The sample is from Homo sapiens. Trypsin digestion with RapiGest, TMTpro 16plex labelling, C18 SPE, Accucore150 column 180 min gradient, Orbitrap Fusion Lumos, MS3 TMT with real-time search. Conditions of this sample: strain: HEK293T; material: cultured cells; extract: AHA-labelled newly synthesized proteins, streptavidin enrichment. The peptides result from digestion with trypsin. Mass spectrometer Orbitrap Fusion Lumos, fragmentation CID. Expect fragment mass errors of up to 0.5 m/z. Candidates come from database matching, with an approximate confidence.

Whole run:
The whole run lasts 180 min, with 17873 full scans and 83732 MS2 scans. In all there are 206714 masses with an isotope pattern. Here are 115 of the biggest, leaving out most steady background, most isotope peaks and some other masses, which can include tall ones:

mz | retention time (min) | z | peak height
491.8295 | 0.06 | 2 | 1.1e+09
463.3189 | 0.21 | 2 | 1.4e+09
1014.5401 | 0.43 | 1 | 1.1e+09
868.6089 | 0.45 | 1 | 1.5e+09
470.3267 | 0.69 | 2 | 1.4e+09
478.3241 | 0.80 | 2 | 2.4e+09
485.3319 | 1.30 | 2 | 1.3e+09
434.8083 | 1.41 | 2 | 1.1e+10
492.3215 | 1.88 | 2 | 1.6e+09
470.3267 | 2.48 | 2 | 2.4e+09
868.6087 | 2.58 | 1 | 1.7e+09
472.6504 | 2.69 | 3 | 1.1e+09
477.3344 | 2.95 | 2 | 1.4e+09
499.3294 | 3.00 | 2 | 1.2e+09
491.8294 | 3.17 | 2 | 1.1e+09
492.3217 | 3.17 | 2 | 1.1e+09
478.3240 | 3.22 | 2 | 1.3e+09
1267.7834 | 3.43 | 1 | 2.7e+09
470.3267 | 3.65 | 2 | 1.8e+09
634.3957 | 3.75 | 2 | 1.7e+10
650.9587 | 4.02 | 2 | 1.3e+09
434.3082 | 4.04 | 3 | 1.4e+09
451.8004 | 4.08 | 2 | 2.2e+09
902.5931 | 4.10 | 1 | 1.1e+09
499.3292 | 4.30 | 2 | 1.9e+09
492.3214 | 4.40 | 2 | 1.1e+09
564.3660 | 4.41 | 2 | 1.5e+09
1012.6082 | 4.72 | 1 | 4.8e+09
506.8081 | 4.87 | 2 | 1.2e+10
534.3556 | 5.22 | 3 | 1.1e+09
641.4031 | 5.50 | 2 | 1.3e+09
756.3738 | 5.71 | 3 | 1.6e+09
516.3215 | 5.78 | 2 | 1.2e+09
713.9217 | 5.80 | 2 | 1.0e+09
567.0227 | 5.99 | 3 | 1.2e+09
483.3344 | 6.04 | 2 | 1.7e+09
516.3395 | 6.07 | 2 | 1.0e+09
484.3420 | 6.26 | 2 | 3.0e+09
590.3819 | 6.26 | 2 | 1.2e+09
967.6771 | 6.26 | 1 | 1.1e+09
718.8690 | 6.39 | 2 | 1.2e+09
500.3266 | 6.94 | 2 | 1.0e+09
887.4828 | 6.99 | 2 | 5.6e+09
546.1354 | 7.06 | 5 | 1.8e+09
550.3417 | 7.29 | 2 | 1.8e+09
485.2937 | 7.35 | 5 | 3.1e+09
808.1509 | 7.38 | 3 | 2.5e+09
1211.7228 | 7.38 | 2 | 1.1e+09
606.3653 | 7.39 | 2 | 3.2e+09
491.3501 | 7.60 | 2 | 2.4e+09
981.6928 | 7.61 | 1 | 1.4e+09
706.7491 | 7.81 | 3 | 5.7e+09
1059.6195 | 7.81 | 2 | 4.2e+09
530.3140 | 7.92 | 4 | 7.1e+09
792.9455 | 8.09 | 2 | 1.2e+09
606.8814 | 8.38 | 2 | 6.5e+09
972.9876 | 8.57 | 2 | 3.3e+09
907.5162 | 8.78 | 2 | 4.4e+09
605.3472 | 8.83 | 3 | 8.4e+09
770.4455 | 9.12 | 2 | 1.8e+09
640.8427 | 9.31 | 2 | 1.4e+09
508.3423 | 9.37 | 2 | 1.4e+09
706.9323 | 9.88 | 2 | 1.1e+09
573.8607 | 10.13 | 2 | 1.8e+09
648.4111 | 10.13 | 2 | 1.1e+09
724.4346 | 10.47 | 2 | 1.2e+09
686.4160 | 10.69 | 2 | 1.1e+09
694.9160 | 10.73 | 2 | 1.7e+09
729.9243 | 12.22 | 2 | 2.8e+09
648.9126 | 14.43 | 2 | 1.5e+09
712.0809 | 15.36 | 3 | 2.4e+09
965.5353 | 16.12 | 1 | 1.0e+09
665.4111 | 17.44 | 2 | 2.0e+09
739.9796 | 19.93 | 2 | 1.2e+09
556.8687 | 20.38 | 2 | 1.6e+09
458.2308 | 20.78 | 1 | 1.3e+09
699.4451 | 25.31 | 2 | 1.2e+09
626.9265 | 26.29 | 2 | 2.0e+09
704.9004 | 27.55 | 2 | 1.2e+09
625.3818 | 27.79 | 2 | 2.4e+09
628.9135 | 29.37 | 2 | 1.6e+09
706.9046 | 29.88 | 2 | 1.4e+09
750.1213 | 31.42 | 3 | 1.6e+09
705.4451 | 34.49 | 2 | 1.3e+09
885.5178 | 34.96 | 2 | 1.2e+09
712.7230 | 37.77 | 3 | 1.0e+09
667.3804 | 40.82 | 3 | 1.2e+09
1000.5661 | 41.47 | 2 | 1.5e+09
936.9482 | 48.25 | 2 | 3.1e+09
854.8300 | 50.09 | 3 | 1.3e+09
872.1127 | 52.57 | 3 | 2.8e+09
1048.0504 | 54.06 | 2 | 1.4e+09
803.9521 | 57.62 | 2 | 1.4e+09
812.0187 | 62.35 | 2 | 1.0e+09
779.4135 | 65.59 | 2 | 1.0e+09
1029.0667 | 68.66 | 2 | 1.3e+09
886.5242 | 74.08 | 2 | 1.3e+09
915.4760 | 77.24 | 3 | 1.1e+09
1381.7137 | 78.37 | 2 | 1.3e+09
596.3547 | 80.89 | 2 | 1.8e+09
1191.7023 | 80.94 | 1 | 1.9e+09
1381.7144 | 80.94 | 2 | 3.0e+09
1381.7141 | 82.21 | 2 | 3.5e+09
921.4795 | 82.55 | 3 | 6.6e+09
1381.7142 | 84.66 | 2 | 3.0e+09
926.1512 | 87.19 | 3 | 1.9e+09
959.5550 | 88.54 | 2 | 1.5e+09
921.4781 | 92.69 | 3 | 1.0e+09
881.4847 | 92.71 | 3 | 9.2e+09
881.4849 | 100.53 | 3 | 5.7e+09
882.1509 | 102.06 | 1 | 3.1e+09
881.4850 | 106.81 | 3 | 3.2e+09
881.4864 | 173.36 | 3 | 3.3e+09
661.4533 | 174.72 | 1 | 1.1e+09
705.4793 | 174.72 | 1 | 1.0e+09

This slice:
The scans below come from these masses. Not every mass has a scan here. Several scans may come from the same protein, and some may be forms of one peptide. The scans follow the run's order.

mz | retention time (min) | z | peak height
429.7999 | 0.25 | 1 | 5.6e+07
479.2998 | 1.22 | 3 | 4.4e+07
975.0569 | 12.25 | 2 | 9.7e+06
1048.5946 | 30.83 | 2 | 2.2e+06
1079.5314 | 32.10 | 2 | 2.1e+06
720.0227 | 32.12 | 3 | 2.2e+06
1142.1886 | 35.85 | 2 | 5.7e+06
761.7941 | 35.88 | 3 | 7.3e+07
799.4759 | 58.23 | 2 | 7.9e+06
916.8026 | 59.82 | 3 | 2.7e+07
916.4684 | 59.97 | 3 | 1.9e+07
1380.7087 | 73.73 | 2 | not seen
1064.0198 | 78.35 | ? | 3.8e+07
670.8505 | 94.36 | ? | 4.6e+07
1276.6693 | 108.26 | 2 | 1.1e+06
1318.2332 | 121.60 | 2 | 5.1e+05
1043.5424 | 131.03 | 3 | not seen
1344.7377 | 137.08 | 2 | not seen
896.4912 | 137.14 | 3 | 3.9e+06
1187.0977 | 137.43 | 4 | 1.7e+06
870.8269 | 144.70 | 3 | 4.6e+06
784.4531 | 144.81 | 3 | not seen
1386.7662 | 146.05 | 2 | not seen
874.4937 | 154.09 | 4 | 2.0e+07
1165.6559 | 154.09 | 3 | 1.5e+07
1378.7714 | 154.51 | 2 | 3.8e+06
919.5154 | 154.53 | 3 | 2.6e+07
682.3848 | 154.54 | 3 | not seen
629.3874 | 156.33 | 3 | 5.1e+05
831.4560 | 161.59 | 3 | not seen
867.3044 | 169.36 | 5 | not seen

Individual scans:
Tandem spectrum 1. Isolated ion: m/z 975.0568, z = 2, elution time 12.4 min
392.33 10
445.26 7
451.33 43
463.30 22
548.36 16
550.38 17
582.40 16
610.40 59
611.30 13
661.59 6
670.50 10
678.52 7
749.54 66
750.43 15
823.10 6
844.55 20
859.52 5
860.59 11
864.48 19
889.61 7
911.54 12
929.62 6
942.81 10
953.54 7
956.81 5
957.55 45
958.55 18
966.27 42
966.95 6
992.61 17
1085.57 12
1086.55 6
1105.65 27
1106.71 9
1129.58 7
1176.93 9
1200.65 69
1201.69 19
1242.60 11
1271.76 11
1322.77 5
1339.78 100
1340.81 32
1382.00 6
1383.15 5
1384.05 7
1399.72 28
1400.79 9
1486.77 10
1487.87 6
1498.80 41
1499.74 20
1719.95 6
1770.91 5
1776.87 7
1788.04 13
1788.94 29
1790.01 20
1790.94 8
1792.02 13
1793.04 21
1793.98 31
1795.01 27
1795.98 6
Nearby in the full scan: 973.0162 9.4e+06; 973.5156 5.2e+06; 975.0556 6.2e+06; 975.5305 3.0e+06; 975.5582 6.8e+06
Candidate peptides:
1) [TMTpro]-SAFPHLQDAQVK[TMTpro]	confident, 99%
Protein: Exportin-1 (XPO1, O14980)
Matched peaks: 392.33 (b1); 445.26 (b2-18); 451.33 (y1); 463.30 (b2); 550.38 (y2); 582.40 (a3); 610.40 (b3); 611.30 (b3 isotope); 670.50 (y9^2); 678.52 (y3); 749.54 (y4); 750.43 (y4 isotope); 844.55 (b5); 864.48 (y5); 929.62 (a6); 957.55 (b6); 958.55 (b6 isotope); 966.27 (precursor-18^2); 992.61 (y6); 1085.57 (b7); 1086.55 (b7 isotope); 1105.65 (y7); 1106.71 (y7 isotope); 1200.65 (b8); 1201.69 (b8 isotope); 1242.60 (y8); 1271.76 (b9); 1322.77 (y9-17); 1339.78 (y9); 1340.81 (y9 isotope); 1399.72 (b10); 1400.79 (b10 isotope); 1486.77 (y10); 1487.87 (y10 isotope); 1498.80 (b11); 1499.74 (b11 isotope)

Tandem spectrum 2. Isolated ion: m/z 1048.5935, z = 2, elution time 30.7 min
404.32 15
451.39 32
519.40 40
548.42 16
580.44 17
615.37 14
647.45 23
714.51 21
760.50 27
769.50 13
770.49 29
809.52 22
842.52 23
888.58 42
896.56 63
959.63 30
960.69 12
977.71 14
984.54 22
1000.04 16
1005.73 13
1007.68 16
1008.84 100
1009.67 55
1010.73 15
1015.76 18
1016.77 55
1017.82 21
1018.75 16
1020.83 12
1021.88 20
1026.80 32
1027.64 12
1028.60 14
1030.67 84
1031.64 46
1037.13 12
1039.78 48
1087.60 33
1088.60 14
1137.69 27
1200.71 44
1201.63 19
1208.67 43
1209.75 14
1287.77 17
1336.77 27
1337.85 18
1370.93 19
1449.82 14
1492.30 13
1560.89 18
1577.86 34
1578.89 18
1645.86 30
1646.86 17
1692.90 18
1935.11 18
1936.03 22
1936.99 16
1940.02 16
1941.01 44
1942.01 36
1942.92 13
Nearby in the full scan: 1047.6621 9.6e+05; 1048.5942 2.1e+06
Candidate peptides:
1) [TMTpro]-VDQLQAQLSTQEK[TMTpro]	confident, 99%
Protein: Calcium-binding and coiled-coil domain-containing protein 2 (CALCOCO2, Q13137)
Matched peaks: 404.32 (b1); 451.39 (y1); 519.40 (b2); 580.44 (y2); 647.45 (b3); 760.50 (b4); 809.52 (y4); 888.58 (b5); 896.56 (y5); 959.63 (b6); 960.69 (b6 isotope); 1009.67 (y6); 1010.73 (y6 isotope); 1039.78 (precursor-18^2); 1087.60 (b7); 1088.60 (b7 isotope); 1137.69 (y7); 1200.71 (b8); 1201.63 (b8 isotope); 1208.67 (y8); 1209.75 (y8 isotope); 1287.77 (b9); 1336.77 (y9); 1337.85 (y9 isotope); 1449.82 (y10); 1560.89 (y11-17); 1577.86 (y11); 1578.89 (y11 isotope); 1645.86 (b12); 1646.86 (b12 isotope); 1692.90 (y12)

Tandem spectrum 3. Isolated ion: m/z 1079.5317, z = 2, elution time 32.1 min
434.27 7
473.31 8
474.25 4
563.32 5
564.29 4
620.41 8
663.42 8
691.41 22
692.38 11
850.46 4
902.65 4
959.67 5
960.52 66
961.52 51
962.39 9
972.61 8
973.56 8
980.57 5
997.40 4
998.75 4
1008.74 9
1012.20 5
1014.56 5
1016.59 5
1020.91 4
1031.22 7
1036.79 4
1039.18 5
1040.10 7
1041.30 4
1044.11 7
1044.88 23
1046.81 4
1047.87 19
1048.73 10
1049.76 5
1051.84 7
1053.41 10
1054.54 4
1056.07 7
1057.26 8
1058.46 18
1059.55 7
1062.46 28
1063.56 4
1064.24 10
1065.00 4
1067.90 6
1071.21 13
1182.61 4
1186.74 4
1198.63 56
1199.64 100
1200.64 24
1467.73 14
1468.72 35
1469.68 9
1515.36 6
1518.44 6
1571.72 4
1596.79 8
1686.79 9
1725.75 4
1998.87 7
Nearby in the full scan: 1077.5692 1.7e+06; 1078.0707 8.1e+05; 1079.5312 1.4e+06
Candidate peptides:
1) [TMTpro]-EEGAPGDPEAALEDNLAR	probable, 90%
Protein: Mannosyl-oligosaccharide 1,2-alpha-mannosidase IA (MAN1A1, P33908)
Matched peaks: 434.27 (b1); 473.31 (y4); 563.32 (b2); 620.41 (b3); 663.42 (a4); 691.41 (b4); 692.38 (b4 isotope); 960.52 (b7); 961.52 (b7 isotope); 972.61 (y9); 1186.74 (b9); 1198.63 (y11); 1467.73 (y14)

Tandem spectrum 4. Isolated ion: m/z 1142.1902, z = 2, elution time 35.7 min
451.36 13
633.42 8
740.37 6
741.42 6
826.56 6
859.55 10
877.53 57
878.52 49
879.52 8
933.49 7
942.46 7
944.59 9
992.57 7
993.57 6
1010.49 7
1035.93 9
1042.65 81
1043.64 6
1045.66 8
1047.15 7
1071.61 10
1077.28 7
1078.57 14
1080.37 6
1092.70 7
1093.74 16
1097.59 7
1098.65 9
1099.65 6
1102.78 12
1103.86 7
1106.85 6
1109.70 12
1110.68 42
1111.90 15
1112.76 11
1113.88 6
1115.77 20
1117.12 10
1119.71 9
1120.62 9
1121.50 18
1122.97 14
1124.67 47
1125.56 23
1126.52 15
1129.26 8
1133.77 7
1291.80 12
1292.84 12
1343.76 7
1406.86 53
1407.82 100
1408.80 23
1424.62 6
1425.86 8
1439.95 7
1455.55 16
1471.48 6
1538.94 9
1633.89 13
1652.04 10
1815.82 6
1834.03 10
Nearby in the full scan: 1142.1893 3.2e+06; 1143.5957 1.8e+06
Candidate peptides:
1) [TMTpro]-NVDILK[TMTpro]DPETVK[TMTpro]	confident, 99%
Protein: Exportin-1 (XPO1, O14980)
Matched peaks: 451.36 (y1); 859.55 (b5); 877.53 (y5); 992.57 (y6); 1291.80 (b6); 1292.84 (b6 isotope); 1406.86 (b7); 1407.82 (y7-17); 1408.80 (y7-17 isotope); 1633.89 (y9-17)

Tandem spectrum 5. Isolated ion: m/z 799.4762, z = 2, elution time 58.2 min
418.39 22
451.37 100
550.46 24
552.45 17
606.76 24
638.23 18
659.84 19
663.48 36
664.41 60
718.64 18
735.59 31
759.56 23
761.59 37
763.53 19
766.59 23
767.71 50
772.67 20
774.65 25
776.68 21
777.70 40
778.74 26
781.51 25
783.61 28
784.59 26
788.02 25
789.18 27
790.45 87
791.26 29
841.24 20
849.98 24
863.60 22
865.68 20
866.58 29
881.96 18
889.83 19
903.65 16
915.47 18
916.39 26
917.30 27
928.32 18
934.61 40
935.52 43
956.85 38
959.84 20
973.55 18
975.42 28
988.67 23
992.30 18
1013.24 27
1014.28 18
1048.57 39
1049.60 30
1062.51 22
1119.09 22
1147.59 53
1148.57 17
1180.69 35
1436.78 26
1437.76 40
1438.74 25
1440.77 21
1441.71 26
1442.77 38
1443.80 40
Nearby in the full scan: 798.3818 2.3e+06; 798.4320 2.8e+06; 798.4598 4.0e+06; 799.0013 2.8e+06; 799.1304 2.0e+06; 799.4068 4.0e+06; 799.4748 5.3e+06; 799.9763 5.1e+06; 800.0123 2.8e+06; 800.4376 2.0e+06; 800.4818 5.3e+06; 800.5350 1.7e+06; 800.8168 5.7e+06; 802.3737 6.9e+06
Candidate peptides:
1) [TMTpro]-LMDAAELVK[TMTpro]	confident, 99%
Protein: CWF19-like protein 1 (CWF19L1, Q69YN2)
Matched peaks: 418.39 (b1); 451.37 (y1); 550.46 (y2); 663.48 (y3); 664.41 (b3); 790.45 (precursor-18^2); 863.60 (y5); 934.61 (y6); 935.52 (b6); 1048.57 (b7); 1049.60 (y7); 1147.59 (b8); 1148.57 (b8 isotope); 1180.69 (y8)

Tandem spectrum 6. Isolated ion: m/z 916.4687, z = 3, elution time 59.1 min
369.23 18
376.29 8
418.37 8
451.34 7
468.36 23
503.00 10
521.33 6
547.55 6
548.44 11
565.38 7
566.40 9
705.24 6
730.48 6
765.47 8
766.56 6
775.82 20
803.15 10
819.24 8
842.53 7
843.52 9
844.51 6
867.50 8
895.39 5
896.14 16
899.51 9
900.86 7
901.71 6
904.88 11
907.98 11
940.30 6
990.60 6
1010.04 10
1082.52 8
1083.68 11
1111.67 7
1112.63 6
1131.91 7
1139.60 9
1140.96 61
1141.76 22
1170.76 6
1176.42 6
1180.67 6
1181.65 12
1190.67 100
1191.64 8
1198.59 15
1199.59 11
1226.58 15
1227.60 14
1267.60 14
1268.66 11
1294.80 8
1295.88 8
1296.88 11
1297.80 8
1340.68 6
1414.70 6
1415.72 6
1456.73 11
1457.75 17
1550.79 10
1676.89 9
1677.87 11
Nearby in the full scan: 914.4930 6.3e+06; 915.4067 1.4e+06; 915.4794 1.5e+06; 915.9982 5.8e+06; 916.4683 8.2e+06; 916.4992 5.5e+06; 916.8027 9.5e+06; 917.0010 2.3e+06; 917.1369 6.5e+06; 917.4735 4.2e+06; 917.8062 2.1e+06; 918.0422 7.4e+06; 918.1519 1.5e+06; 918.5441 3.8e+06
Candidate peptides:
1) [TMTpro]-ESPFSTSASPLLSGSQHFDVPPR	confident, 99%
Protein: Exportin-1 (XPO1, O14980)
Matched peaks: 369.23 (y3); 451.34 (y4-17); 468.36 (y4); 521.33 (b2); 565.38 (y5-18); 566.40 (y5-17); 730.48 (y6); 765.47 (b4); 775.82 (y14^2); 819.24 (y15^2); 867.50 (y7); 1082.52 (y9); 1111.67 (b8); 1112.63 (b8 isotope); 1139.60 (y10); 1140.96 (b19^2); 1180.67 (b9-18); 1198.59 (b9); 1199.59 (b9 isotope); 1226.58 (y11); 1227.60 (y11 isotope); 1267.60 (a10)

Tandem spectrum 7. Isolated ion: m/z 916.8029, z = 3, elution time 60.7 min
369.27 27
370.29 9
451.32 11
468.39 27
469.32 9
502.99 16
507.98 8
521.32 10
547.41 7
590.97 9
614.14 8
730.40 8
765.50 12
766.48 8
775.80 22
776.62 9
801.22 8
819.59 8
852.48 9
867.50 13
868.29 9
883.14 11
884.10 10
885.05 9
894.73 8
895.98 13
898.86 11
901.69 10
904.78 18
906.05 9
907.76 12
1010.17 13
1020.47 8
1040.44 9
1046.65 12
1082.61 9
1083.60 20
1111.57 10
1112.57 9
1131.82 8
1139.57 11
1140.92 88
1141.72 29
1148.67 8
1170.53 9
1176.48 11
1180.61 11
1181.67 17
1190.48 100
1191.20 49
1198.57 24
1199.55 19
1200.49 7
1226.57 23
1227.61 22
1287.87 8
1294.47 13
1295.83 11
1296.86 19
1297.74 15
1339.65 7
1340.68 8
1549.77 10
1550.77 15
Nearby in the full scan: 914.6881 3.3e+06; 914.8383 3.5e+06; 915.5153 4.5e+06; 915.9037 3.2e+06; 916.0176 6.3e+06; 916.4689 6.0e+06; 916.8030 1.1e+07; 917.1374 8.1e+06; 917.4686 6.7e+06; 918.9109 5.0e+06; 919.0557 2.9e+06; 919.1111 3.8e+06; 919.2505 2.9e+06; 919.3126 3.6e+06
Candidate peptides:
1) [TMTpro]-ESPFSTSASPLLSGSQHFDVPPR isolated at M+1	unlikely, 20%
2) [TMTpro]-ESPFSTSASPLLSGSQ[Deamidated]HFDVPPR	unlikely, 10%
Protein: Exportin-1 (XPO1, O14980), if the peptide is right
Matched peaks for the first candidate: 369.27 (y3); 370.29 (y3 isotope); 451.32 (y4-17); 468.39 (y4); 469.32 (y4 isotope); 521.32 (b2); 614.14 (y11^2); 730.40 (y6); 765.50 (b4); 775.80 (y14^2); 852.48 (b5); 867.50 (y7); 1040.44 (b7); 1082.61 (y9); 1111.57 (b8); 1112.57 (b8 isotope); 1131.82 (b19-18^2); 1139.57 (y10); 1140.92 (b19^2); 1180.61 (b9-18); 1190.48 (b20^2); 1198.57 (b9); 1199.55 (b9 isotope); 1226.57 (y11); 1227.61 (y11 isotope); 1295.83 (b10); 1339.65 (y12); 1549.77 (y14)

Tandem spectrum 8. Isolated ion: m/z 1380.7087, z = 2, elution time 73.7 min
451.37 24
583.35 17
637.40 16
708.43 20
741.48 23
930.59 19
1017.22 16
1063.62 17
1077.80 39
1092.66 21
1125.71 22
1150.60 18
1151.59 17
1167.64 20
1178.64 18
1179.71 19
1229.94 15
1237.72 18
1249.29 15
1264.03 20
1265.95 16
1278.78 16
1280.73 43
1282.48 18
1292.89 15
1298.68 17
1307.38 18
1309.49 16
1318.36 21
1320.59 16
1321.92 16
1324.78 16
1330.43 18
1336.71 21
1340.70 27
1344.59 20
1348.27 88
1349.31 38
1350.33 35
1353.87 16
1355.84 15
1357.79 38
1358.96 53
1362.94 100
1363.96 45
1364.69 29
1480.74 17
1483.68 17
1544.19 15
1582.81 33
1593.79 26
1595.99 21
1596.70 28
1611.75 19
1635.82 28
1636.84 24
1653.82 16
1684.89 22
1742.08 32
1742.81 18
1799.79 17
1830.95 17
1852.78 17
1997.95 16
Candidate peptides:
1) [TMTpro]-GSGLGSPTSSFNSTVFGPSSLNSLR	probable, 90%
Protein: Forkhead box protein O3 (FOXO3, O43524)
Matched peaks: 930.59 (y9); 1077.80 (y10); 1282.48 (b11); 1364.69 (y13); 1483.68 (b13); 1799.79 (y17); 1830.95 (b16); 1997.95 (y19)

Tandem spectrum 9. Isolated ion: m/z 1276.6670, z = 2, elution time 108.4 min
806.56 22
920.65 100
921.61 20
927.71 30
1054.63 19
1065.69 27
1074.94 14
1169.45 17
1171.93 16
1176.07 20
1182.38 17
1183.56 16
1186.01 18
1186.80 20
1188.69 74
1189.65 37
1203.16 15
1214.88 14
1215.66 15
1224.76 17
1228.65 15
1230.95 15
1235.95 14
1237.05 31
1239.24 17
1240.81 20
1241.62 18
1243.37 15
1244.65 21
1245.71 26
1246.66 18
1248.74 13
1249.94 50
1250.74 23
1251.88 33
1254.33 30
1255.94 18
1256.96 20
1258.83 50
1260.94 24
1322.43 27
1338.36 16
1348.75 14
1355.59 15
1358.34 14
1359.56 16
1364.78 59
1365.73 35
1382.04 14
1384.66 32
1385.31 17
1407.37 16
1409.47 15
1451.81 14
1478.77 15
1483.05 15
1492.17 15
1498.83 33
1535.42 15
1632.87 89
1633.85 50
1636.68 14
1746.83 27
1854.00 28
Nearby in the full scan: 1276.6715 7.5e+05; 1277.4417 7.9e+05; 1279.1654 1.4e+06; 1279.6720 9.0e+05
Candidate peptides:
1) [TMTpro]-ISTSLNPGNPVNNQIFLQEY	probable, 90%
Protein: Exportin-1 (XPO1, O14980)
Matched peaks: 806.56 (b5); 920.65 (b6); 921.61 (b6 isotope); 1054.63 (y8); 1188.69 (b9); 1189.65 (b9 isotope); 1364.78 (y11); 1365.73 (y11 isotope); 1384.66 (b11); 1478.77 (y12); 1498.83 (b12); 1632.87 (y14); 1633.85 (y14 isotope); 1746.83 (y15); 1854.00 (b15)

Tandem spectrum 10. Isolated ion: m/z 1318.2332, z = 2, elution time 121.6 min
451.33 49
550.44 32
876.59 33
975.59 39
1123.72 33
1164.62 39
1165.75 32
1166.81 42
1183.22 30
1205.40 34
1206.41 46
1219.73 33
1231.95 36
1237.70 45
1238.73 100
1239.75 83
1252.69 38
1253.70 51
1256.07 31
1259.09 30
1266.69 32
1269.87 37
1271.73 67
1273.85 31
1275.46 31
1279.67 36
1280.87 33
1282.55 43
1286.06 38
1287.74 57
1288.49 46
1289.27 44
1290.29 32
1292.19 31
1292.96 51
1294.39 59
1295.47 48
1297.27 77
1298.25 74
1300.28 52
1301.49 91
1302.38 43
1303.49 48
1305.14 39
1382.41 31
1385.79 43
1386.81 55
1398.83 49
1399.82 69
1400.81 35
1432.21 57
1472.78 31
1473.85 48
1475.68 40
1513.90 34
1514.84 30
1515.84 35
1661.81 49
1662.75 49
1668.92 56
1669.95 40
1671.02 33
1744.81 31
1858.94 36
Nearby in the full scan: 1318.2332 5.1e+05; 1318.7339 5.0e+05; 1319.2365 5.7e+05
Candidate peptides:
1) [TMTpro]-LLSEEVFDFSSGQITQVK[TMTpro]	probable, 90%
Protein: Exportin-1 (XPO1, O14980)
Matched peaks: 451.33 (y1); 550.44 (y2); 876.59 (b5); 975.59 (b6); 1164.62 (y8); 1165.75 (y8 isotope); 1219.73 (b8-18); 1237.70 (b8); 1398.83 (y10); 1513.90 (y11); 1514.84 (y11 isotope)

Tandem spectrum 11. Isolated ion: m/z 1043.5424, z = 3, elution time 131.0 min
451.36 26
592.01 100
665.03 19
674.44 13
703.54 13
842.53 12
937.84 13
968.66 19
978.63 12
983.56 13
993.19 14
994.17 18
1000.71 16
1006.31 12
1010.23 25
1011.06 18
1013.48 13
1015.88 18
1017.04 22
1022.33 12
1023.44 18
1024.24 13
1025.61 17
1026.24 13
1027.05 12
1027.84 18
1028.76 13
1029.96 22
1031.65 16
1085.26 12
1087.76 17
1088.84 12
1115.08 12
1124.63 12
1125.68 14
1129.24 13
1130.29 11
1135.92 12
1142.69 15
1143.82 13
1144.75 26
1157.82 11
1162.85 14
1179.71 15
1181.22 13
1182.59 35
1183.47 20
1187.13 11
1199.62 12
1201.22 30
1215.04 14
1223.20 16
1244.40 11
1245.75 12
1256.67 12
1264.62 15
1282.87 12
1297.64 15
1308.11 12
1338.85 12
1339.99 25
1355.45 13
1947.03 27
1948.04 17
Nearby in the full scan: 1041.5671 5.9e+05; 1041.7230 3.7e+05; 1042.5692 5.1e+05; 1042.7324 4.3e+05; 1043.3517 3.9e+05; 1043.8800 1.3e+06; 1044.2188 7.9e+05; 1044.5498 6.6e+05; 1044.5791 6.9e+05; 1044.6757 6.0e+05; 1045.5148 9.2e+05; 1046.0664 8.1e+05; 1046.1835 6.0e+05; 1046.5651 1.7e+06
Candidate peptides:
1) [TMTpro]-GIDIPEVNWVLQYDPPSNASAFVHR	probable, 90%
Protein: ATP-dependent RNA helicase DDX55 (DDX55, Q8NHQ9)
Matched peaks: 451.36 (y8^2); 592.01 (y11^2); 703.54 (b4); 842.53 (y15-18^2); 994.17 (y17^2); 1115.08 (b17^2); 1124.63 (b8-18); 1125.68 (b8-17); 1142.69 (b8); 1143.82 (b8 isotope); 1162.85 (b18-18^2); 1182.59 (y11); 1183.47 (y11 isotope); 1297.64 (y12); 1947.03 (b14); 1948.04 (b14 isotope)

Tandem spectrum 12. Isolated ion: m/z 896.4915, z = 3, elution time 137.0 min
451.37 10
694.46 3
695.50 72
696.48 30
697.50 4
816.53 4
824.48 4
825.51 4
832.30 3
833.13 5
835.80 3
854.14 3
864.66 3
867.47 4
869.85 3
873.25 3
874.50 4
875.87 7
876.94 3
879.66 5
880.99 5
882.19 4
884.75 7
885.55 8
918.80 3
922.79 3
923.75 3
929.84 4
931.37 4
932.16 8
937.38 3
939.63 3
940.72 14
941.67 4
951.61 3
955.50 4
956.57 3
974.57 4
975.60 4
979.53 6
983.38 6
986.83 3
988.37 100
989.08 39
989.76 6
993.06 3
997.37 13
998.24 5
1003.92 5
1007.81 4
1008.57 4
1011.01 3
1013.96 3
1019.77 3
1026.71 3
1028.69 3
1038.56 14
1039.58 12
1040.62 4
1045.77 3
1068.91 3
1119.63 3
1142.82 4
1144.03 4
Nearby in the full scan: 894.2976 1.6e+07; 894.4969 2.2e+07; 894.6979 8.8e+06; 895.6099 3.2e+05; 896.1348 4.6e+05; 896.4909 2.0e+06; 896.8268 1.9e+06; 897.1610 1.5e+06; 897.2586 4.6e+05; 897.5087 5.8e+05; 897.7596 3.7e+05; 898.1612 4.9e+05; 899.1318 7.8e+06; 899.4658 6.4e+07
Candidate peptides:
1) [TMTpro]-QFPDFVPVDVNTDTIPFK[TMTpro]	possible, 60%
Protein: ATP-dependent RNA helicase DDX55 (DDX55, Q8NHQ9), if the peptide is right
Matched peaks: 451.37 (y1); 695.50 (y3); 696.48 (y3 isotope); 940.72 (b14^2); 988.37 (b15-18^2); 997.37 (b15^2 or y15-18^2); 1038.56 (b6)

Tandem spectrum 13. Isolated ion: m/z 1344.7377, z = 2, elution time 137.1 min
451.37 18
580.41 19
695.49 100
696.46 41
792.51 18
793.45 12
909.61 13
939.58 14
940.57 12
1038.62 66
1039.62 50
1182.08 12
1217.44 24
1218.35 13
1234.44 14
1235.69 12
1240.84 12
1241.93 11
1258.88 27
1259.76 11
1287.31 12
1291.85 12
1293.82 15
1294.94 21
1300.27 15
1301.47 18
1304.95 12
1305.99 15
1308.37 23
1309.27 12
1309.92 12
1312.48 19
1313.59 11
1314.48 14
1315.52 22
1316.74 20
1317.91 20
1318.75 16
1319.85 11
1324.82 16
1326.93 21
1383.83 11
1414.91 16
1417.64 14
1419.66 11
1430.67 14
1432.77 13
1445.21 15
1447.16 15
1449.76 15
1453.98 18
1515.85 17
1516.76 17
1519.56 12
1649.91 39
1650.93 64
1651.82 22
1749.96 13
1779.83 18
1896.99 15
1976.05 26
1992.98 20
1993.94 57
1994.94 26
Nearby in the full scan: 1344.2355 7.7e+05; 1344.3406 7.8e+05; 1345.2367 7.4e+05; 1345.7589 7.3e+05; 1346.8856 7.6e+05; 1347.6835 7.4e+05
Candidate peptides:
1) [TMTpro]-QFPDFVPVDVNTDTIPFK[TMTpro] isolated at M+1	unlikely, 35%
2) [TMTpro]-Q[Deamidated]FPDFVPVDVNTDTIPFK[TMTpro]	unlikely, 30%
3) [TMTpro]-QFPDFVPVDVN[Deamidated]TDTIPFK[TMTpro]	unlikely, 15%
Protein: ATP-dependent RNA helicase DDX55 (DDX55, Q8NHQ9), if the peptide is right
Matched peaks for the first candidate: 451.37 (y1); 580.41 (b2); 695.49 (y3); 696.46 (y3 isotope); 792.51 (b4); 793.45 (b4 isotope); 909.61 (y5); 939.58 (b5); 1038.62 (b6); 1039.62 (b6 isotope); 1649.91 (y12); 1976.05 (b15-17); 1992.98 (b15)

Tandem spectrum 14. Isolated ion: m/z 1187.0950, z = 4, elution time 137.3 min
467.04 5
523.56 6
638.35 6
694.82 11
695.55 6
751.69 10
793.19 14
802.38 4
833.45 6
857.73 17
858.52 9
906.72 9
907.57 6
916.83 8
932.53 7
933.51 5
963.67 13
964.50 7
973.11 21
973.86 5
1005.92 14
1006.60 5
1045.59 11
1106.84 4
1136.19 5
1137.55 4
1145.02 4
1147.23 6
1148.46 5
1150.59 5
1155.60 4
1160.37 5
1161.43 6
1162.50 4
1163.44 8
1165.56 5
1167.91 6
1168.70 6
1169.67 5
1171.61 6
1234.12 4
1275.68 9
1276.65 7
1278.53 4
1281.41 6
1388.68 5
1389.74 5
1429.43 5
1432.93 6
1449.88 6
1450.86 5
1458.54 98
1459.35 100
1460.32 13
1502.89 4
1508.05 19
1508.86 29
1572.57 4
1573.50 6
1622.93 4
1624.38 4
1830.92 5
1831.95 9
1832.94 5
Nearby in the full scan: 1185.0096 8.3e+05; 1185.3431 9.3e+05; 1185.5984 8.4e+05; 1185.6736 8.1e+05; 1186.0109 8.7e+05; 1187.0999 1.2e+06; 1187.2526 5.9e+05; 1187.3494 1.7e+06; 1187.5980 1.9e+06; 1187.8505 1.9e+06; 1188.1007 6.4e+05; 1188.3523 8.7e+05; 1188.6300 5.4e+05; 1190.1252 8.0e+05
Candidate peptides:
1) [TMTpro]-DGELNVLDDILTEVPEQDDELYNPESEQDK[TMTpro]NEK[TMTpro]	confident, 99%
Protein: YTH domain-containing protein 1 (YTHDC1, Q96MU7)
Matched peaks: 694.82 (b10^2 or y3); 751.69 (b11^2); 833.45 (b5); 906.72 (y10^2); 932.53 (b6); 933.51 (b6 isotope); 963.67 (y11^2); 1005.92 (y20^3); 1045.59 (b7); 1150.59 (b18^2); 1275.68 (b9); 1276.65 (b9 isotope); 1281.41 (y16^2); 1388.68 (b10); 1389.74 (b10 isotope); 1458.54 (y19^2); 1508.05 (y20^2); 1622.93 (y22^2); 1624.38 (b26^2); 1830.92 (b14)

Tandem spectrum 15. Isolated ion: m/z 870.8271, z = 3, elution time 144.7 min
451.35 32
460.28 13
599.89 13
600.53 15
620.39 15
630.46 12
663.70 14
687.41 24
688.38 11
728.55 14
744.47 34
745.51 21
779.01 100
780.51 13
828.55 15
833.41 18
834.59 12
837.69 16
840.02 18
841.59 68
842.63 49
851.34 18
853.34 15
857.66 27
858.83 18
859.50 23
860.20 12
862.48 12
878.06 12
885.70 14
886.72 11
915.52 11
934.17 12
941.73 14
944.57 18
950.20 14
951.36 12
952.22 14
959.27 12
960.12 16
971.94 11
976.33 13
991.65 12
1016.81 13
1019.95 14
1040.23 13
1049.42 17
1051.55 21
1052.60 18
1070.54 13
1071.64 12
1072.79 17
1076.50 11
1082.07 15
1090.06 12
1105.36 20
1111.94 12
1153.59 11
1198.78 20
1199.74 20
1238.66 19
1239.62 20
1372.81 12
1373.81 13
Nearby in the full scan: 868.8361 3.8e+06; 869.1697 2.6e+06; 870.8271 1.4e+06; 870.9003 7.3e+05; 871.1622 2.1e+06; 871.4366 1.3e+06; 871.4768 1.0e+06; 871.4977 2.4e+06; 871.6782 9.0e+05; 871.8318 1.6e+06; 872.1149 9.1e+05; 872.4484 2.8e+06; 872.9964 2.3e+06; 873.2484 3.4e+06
Candidate peptides:
1) [TMTpro]-PVGGLLPLFSSPAGGVLGGGLGGGGGR	confident, 99%
Protein: Mannosyl-oligosaccharide 1,2-alpha-mannosidase IA (MAN1A1, P33908)
Matched peaks: 460.28 (y6); 630.46 (y8); 663.70 (y17^2); 687.41 (y9); 688.38 (y9 isotope); 728.55 (b5); 744.47 (y10); 745.51 (y10 isotope); 780.51 (y19^2); 841.59 (b6); 885.70 (y21^2); 934.17 (b17^2); 1070.54 (y14); 1105.36 (y26^2); 1198.78 (b9); 1238.66 (y16); 1372.81 (b11)

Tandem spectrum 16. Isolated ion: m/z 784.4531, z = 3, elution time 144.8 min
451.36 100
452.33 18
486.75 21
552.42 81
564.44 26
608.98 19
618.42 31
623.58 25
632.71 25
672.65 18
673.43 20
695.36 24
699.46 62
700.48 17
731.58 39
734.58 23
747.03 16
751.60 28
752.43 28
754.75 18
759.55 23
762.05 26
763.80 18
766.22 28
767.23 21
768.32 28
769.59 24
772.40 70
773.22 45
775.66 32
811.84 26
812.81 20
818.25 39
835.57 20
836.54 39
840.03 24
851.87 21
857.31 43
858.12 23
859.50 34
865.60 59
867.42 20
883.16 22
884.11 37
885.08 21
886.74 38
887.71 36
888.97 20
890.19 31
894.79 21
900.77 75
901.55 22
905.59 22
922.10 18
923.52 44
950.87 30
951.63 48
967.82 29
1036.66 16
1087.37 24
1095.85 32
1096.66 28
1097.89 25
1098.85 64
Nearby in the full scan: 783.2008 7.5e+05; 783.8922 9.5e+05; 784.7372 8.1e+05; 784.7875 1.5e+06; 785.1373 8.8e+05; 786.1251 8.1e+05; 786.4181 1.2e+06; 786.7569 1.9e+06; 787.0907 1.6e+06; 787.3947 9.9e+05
Candidate peptides:
1) [TMTpro]-ELAIQIDEVLSHFTK[TMTpro]	confident, 99%
Protein: ATP-dependent RNA helicase DDX55 (DDX55, Q8NHQ9)
Matched peaks: 451.36 (y1); 452.33 (y1 isotope); 552.42 (y2); 608.98 (b8^2); 618.42 (b3); 699.46 (y3); 700.48 (y3 isotope); 731.58 (b4); 747.03 (y10^2); 836.54 (y4); 859.50 (b5); 900.77 (b13^2); 905.59 (y5-18); 923.52 (y5); 1036.66 (y6)

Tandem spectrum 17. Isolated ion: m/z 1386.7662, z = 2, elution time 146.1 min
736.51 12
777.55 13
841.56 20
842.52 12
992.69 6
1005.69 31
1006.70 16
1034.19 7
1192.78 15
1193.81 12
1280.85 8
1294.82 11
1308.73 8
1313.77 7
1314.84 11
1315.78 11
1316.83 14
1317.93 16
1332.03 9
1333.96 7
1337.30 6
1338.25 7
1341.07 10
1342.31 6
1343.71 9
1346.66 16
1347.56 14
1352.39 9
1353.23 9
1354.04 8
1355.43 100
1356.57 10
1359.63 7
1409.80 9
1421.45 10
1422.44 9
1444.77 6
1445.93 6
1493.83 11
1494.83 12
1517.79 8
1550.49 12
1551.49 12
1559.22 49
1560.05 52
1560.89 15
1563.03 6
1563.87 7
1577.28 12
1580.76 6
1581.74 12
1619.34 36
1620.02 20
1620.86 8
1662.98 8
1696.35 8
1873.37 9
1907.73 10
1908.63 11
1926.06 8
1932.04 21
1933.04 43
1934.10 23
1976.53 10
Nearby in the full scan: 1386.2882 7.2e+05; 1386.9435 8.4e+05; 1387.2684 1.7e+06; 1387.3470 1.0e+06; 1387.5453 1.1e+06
Candidate peptides:
1) [TMTpro]-YM[Oxidation]LLPNQVWDSIIQQATK[TMTpro]	possible, 60%
Protein: Exportin-1 (XPO1, O14980), if the peptide is right
Matched peaks: 841.56 (b4); 842.52 (b4 isotope); 992.69 (y6); 1192.78 (y8); 1193.81 (y8 isotope); 1493.83 (y10); 1494.83 (y10 isotope); 1563.03 (b10-18); 1563.87 (b10-17); 1580.76 (b10); 1932.04 (y14)

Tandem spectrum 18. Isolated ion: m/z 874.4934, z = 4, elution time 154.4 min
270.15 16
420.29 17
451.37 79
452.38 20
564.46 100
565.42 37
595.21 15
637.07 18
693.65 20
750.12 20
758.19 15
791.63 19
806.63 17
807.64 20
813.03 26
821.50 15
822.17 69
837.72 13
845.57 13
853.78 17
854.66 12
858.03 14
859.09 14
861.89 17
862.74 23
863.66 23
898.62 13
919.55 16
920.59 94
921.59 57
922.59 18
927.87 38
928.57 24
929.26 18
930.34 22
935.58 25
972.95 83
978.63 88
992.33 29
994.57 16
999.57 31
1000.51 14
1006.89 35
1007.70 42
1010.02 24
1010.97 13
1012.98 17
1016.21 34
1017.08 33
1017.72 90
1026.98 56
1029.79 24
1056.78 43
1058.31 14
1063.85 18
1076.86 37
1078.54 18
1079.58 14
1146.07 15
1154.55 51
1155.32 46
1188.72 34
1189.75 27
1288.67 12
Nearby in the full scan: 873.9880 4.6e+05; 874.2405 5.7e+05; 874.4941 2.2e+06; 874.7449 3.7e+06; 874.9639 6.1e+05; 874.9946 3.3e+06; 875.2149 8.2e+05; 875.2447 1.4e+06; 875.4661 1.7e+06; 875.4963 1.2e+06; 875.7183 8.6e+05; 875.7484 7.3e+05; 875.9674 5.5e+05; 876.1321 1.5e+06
Relative to scan 9, the neutral mass is about 942.63 Da heavier. Shared peaks include that scan's b5, b6 and b9.
Candidate peptides:
1) [TMTpro]-ISTSLNPGNPVNNQIFLQEYVANLLK[TMTpro]	probable, 90%
Protein: Exportin-1 (XPO1, O14980)
Matched peaks: 451.37 (y1); 452.38 (y1 isotope); 564.46 (y2); 565.42 (y2 isotope); 750.12 (b12^2); 791.63 (y4); 806.63 (b5); 821.50 (y11^2); 845.57 (y5-17); 920.59 (b6); 921.59 (b6 isotope); 927.87 (b15^2); 992.33 (b16-18^2); 999.57 (y14^2); 1017.72 (b7); 1154.55 (y17^2); 1188.72 (b9); 1189.75 (b9 isotope); 1288.67 (y20^2)

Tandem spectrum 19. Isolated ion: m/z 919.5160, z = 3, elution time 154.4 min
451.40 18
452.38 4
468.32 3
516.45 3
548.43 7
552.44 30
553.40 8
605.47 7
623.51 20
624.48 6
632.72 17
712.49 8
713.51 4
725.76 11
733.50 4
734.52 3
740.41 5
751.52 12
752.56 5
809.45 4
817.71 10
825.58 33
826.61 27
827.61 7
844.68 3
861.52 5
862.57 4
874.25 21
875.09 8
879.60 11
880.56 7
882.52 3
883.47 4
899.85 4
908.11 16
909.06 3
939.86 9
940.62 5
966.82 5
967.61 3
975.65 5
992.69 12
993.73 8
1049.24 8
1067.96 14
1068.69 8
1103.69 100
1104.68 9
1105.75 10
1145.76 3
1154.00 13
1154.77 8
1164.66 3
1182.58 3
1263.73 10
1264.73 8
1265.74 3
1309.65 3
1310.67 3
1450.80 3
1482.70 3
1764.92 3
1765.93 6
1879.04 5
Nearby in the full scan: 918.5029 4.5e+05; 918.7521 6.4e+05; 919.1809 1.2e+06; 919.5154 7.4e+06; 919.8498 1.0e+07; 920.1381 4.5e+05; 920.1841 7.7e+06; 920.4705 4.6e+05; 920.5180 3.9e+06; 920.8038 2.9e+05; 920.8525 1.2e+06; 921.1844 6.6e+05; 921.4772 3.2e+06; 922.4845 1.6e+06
Candidate peptides:
1) [TMTpro]-YMLLPNQVWDSIIQQATK[TMTpro]	confident, 99%
Protein: Exportin-1 (XPO1, O14980)
Matched peaks: 451.40 (y1); 452.38 (y1 isotope); 468.32 (b1); 552.44 (y2); 553.40 (y2 isotope); 605.47 (y3-18); 623.51 (y3); 624.48 (y3 isotope); 632.72 (b8^2); 712.49 (b3); 713.51 (b3 isotope); 725.76 (b9^2); 733.50 (y4-18); 751.52 (y4); 752.56 (y4 isotope); 817.71 (b11-18^2); 825.58 (b4); 874.25 (b12-18^2); 879.60 (y5); 880.56 (y5 isotope); 939.86 (b13^2); 966.82 (y14^2); 975.65 (y6-17); 992.69 (y6); 993.73 (y6 isotope); 1067.96 (b15^2); 1105.75 (y7); 1154.00 (b17^2); 1164.66 (b7); 1263.73 (b8); 1264.73 (b8 isotope); 1764.92 (b12)

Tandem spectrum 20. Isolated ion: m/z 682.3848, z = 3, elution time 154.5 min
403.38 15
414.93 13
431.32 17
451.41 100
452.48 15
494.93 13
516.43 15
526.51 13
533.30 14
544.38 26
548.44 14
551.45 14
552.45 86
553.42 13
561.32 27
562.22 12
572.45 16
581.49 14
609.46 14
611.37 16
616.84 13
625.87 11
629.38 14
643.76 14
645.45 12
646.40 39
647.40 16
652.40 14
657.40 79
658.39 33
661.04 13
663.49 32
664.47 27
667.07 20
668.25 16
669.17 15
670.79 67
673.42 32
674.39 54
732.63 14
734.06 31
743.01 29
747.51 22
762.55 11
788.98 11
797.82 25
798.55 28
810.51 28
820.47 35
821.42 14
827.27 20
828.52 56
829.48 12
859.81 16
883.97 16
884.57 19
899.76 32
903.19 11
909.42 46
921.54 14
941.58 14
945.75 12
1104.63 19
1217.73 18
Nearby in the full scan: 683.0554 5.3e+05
Candidate peptides:
1) FLNWIPLGYIFETK[TMTpro]	confident, 99%
Protein: Exportin-1 (XPO1, O14980)
Matched peaks: 414.93 (y4^2); 451.41 (y1); 452.48 (y1 isotope); 533.30 (a4); 552.45 (y2); 553.42 (y2 isotope); 561.32 (b4); 562.22 (b4 isotope); 581.49 (y7^2); 609.46 (b10^2); 646.40 (a5); 657.40 (b5-17); 658.39 (b5-17 isotope); 674.39 (b5); 743.01 (y10^2); 747.51 (b12^2); 788.98 (b13-18^2); 810.51 (y4-18); 828.52 (y4); 829.48 (y4 isotope); 884.57 (b7); 941.58 (y5 or b8); 1104.63 (y6 or b9); 1217.73 (b10)

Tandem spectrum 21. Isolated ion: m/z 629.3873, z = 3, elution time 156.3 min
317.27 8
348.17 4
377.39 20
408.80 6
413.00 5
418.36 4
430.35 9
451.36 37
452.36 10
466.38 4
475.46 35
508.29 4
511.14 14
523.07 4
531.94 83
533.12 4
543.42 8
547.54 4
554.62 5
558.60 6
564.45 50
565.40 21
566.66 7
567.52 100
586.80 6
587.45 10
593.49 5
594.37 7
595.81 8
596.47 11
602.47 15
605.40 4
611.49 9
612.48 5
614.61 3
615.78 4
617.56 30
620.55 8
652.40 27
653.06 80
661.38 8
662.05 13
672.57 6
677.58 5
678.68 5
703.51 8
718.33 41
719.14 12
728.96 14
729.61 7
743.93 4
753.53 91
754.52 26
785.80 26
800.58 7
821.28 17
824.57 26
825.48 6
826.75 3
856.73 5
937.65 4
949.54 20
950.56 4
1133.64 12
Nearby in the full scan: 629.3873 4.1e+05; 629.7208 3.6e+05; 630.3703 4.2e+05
Candidate peptides:
1) [TMTpro]-LALTMDLAPLLLAAR	confident, 99%
Protein: UPF0598 protein C8orf82 (C8orf82, Q6P1X6)
Matched peaks: 317.27 (y3); 377.39 (y7^2); 413.00 (y8^2); 418.36 (b1); 430.35 (y4); 475.46 (b6^2); 531.94 (b7^2); 543.42 (y5); 567.52 (b8^2); 602.47 (b3); 672.57 (b10^2); 703.51 (b4); 728.96 (b11^2); 753.53 (y7); 754.52 (y7 isotope); 785.80 (b12^2); 821.28 (b13^2); 824.57 (y8); 825.48 (y8 isotope); 856.73 (b14^2); 937.65 (y9); 949.54 (b6); 950.56 (b6 isotope); 1133.64 (b8)

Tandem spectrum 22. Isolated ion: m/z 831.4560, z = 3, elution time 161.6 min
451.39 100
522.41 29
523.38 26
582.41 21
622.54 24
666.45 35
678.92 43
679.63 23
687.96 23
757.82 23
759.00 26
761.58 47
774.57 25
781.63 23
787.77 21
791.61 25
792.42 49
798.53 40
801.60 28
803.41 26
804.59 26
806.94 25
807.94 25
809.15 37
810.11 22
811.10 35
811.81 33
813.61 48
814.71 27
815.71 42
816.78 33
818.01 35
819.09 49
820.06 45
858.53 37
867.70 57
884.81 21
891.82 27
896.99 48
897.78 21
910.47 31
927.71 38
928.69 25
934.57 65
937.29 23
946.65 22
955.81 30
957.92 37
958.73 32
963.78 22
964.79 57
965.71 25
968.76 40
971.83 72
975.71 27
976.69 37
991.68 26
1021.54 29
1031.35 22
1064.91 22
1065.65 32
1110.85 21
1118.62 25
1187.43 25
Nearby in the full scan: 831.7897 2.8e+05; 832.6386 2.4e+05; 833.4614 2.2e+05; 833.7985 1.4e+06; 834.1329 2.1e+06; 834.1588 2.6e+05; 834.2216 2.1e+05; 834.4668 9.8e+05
Candidate peptides:
1) [TMTpro]-GATIVDALDTLFIM[Oxidation]EMK[TMTpro]	confident, 98%
Protein: Mannosyl-oligosaccharide 1,2-alpha-mannosidase IA (MAN1A1, P33908)
Matched peaks: 451.39 (y1); 582.41 (y2); 622.54 (b10-18^2); 687.96 (b11^2); 761.58 (b12^2); 809.15 (b13-18^2); 818.01 (b13^2); 858.53 (y4); 891.82 (b14^2); 971.83 (y5); 1021.54 (b16^2 or y15-18^2); 1118.62 (y6)

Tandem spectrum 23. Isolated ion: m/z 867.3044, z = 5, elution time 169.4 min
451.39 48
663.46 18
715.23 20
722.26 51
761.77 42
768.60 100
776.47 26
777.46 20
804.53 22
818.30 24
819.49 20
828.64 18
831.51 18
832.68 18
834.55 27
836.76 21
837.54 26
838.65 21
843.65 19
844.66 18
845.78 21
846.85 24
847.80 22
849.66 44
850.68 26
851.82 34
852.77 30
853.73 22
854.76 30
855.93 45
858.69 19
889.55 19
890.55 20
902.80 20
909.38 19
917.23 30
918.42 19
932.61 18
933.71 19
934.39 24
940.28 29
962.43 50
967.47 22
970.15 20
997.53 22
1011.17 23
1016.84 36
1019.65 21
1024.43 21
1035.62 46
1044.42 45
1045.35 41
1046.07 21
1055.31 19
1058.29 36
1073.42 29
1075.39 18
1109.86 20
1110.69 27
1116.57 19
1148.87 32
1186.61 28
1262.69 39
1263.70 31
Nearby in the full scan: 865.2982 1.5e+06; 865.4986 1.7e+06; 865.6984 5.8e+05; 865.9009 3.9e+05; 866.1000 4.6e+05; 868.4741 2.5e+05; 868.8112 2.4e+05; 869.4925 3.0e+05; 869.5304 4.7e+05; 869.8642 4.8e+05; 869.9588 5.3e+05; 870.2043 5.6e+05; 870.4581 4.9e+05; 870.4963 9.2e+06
Candidate peptides:
1) [TMTpro]-LNMILVQILK[TMTpro]QEWPK[TMTpro]HWPTFISDIVGASR	probable, 85%
Protein: Exportin-1 (XPO1, O14980)
Matched peaks: 663.46 (b3); 776.47 (b4); 804.53 (y8); 889.55 (b5); 962.43 (b16^3); 1016.84 (b12^2); 1035.62 (y21^3); 1058.29 (y16^2); 1109.86 (b13^2 or y23-18^3); 1116.57 (b7); 1148.87 (y24^3); 1186.61 (y25^3); 1262.69 (y12); 1263.70 (y12 isotope)

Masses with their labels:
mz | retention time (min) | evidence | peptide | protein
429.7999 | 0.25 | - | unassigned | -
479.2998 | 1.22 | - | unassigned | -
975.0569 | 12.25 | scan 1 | [TMTpro]-SAFPHLQDAQVK[TMTpro] | XPO1
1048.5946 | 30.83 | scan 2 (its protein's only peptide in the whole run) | [TMTpro]-VDQLQAQLSTQEK[TMTpro] | CALCOCO2 (rests on one peptide)
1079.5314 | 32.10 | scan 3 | [TMTpro]-EEGAPGDPEAALEDNLAR | MAN1A1
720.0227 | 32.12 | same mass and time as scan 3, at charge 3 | [TMTpro]-EEGAPGDPEAALEDNLAR | MAN1A1
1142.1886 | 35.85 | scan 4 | [TMTpro]-NVDILK[TMTpro]DPETVK[TMTpro] | XPO1
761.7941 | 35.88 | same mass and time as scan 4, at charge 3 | [TMTpro]-NVDILK[TMTpro]DPETVK[TMTpro] | XPO1
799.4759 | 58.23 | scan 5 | [TMTpro]-LMDAAELVK[TMTpro] | CWF19L1
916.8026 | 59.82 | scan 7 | [TMTpro]-ESPFSTSASPLLSGSQHFDVPPR isolated at M+1 (only a guess) | XPO1, if the peptide is right
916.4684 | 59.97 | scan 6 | [TMTpro]-ESPFSTSASPLLSGSQHFDVPPR | XPO1
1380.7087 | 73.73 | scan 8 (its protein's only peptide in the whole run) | [TMTpro]-GSGLGSPTSSFNSTVFGPSSLNSLR | FOXO3 (rests on one peptide)
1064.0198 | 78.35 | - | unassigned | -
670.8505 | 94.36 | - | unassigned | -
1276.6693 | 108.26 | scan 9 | [TMTpro]-ISTSLNPGNPVNNQIFLQEY | XPO1
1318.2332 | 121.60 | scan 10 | [TMTpro]-LLSEEVFDFSSGQITQVK[TMTpro] | XPO1
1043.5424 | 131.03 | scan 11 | [TMTpro]-GIDIPEVNWVLQYDPPSNASAFVHR | DDX55
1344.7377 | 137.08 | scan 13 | [TMTpro]-QFPDFVPVDVNTDTIPFK[TMTpro] isolated at M+1 (only a guess) | DDX55, if the peptide is right
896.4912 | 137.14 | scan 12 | [TMTpro]-QFPDFVPVDVNTDTIPFK[TMTpro] (uncertain) | DDX55, if the peptide is right
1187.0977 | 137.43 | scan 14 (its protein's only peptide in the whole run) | [TMTpro]-DGELNVLDDILTEVPEQDDELYNPESEQDK[TMTpro]NEK[TMTpro] | YTHDC1 (rests on one peptide)
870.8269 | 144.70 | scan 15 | [TMTpro]-PVGGLLPLFSSPAGGVLGGGLGGGGGR | MAN1A1
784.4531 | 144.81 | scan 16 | [TMTpro]-ELAIQIDEVLSHFTK[TMTpro] | DDX55
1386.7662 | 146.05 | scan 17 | [TMTpro]-YM[Oxidation]LLPNQVWDSIIQQATK[TMTpro] (uncertain) | XPO1, if the peptide is right
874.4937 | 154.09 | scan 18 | [TMTpro]-ISTSLNPGNPVNNQIFLQEYVANLLK[TMTpro] | XPO1
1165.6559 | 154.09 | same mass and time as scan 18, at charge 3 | [TMTpro]-ISTSLNPGNPVNNQIFLQEYVANLLK[TMTpro] | XPO1
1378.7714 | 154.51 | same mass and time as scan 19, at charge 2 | [TMTpro]-YMLLPNQVWDSIIQQATK[TMTpro] | XPO1
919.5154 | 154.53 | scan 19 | [TMTpro]-YMLLPNQVWDSIIQQATK[TMTpro] | XPO1
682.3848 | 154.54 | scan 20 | FLNWIPLGYIFETK[TMTpro] | XPO1
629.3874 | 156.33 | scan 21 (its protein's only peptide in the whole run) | [TMTpro]-LALTMDLAPLLLAAR | C8orf82 (rests on one peptide)
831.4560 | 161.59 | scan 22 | [TMTpro]-GATIVDALDTLFIM[Oxidation]EMK[TMTpro] | MAN1A1
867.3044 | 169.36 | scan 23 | [TMTpro]-LNMILVQILK[TMTpro]QEWPK[TMTpro]HWPTFISDIVGASR | XPO1

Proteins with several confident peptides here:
- Scans 1, 4, 6, 9, 10, 18, 19, 20 and 23: 9 peptides of Exportin-1 (XPO1, O14980). These scans cover residues 130-158, 173-190, 232-245, 383-405, 657-686 and 958-995 of its 1071 residues. Scans 7 and 17 may belong here too.
- Scans 3, 15 and 22: 3 peptides of Mannosyl-oligosaccharide 1,2-alpha-mannosidase IA (MAN1A1, P33908). These scans cover residues 2-28, 106-123 and 238-254 of its 653 residues.
- Scans 11 and 16: 2 peptides of ATP-dependent RNA helicase DDX55 (DDX55, Q8NHQ9). These scans cover residues 93-107 and 331-355 of its 600 residues. Scans 12 and 13 may belong here too.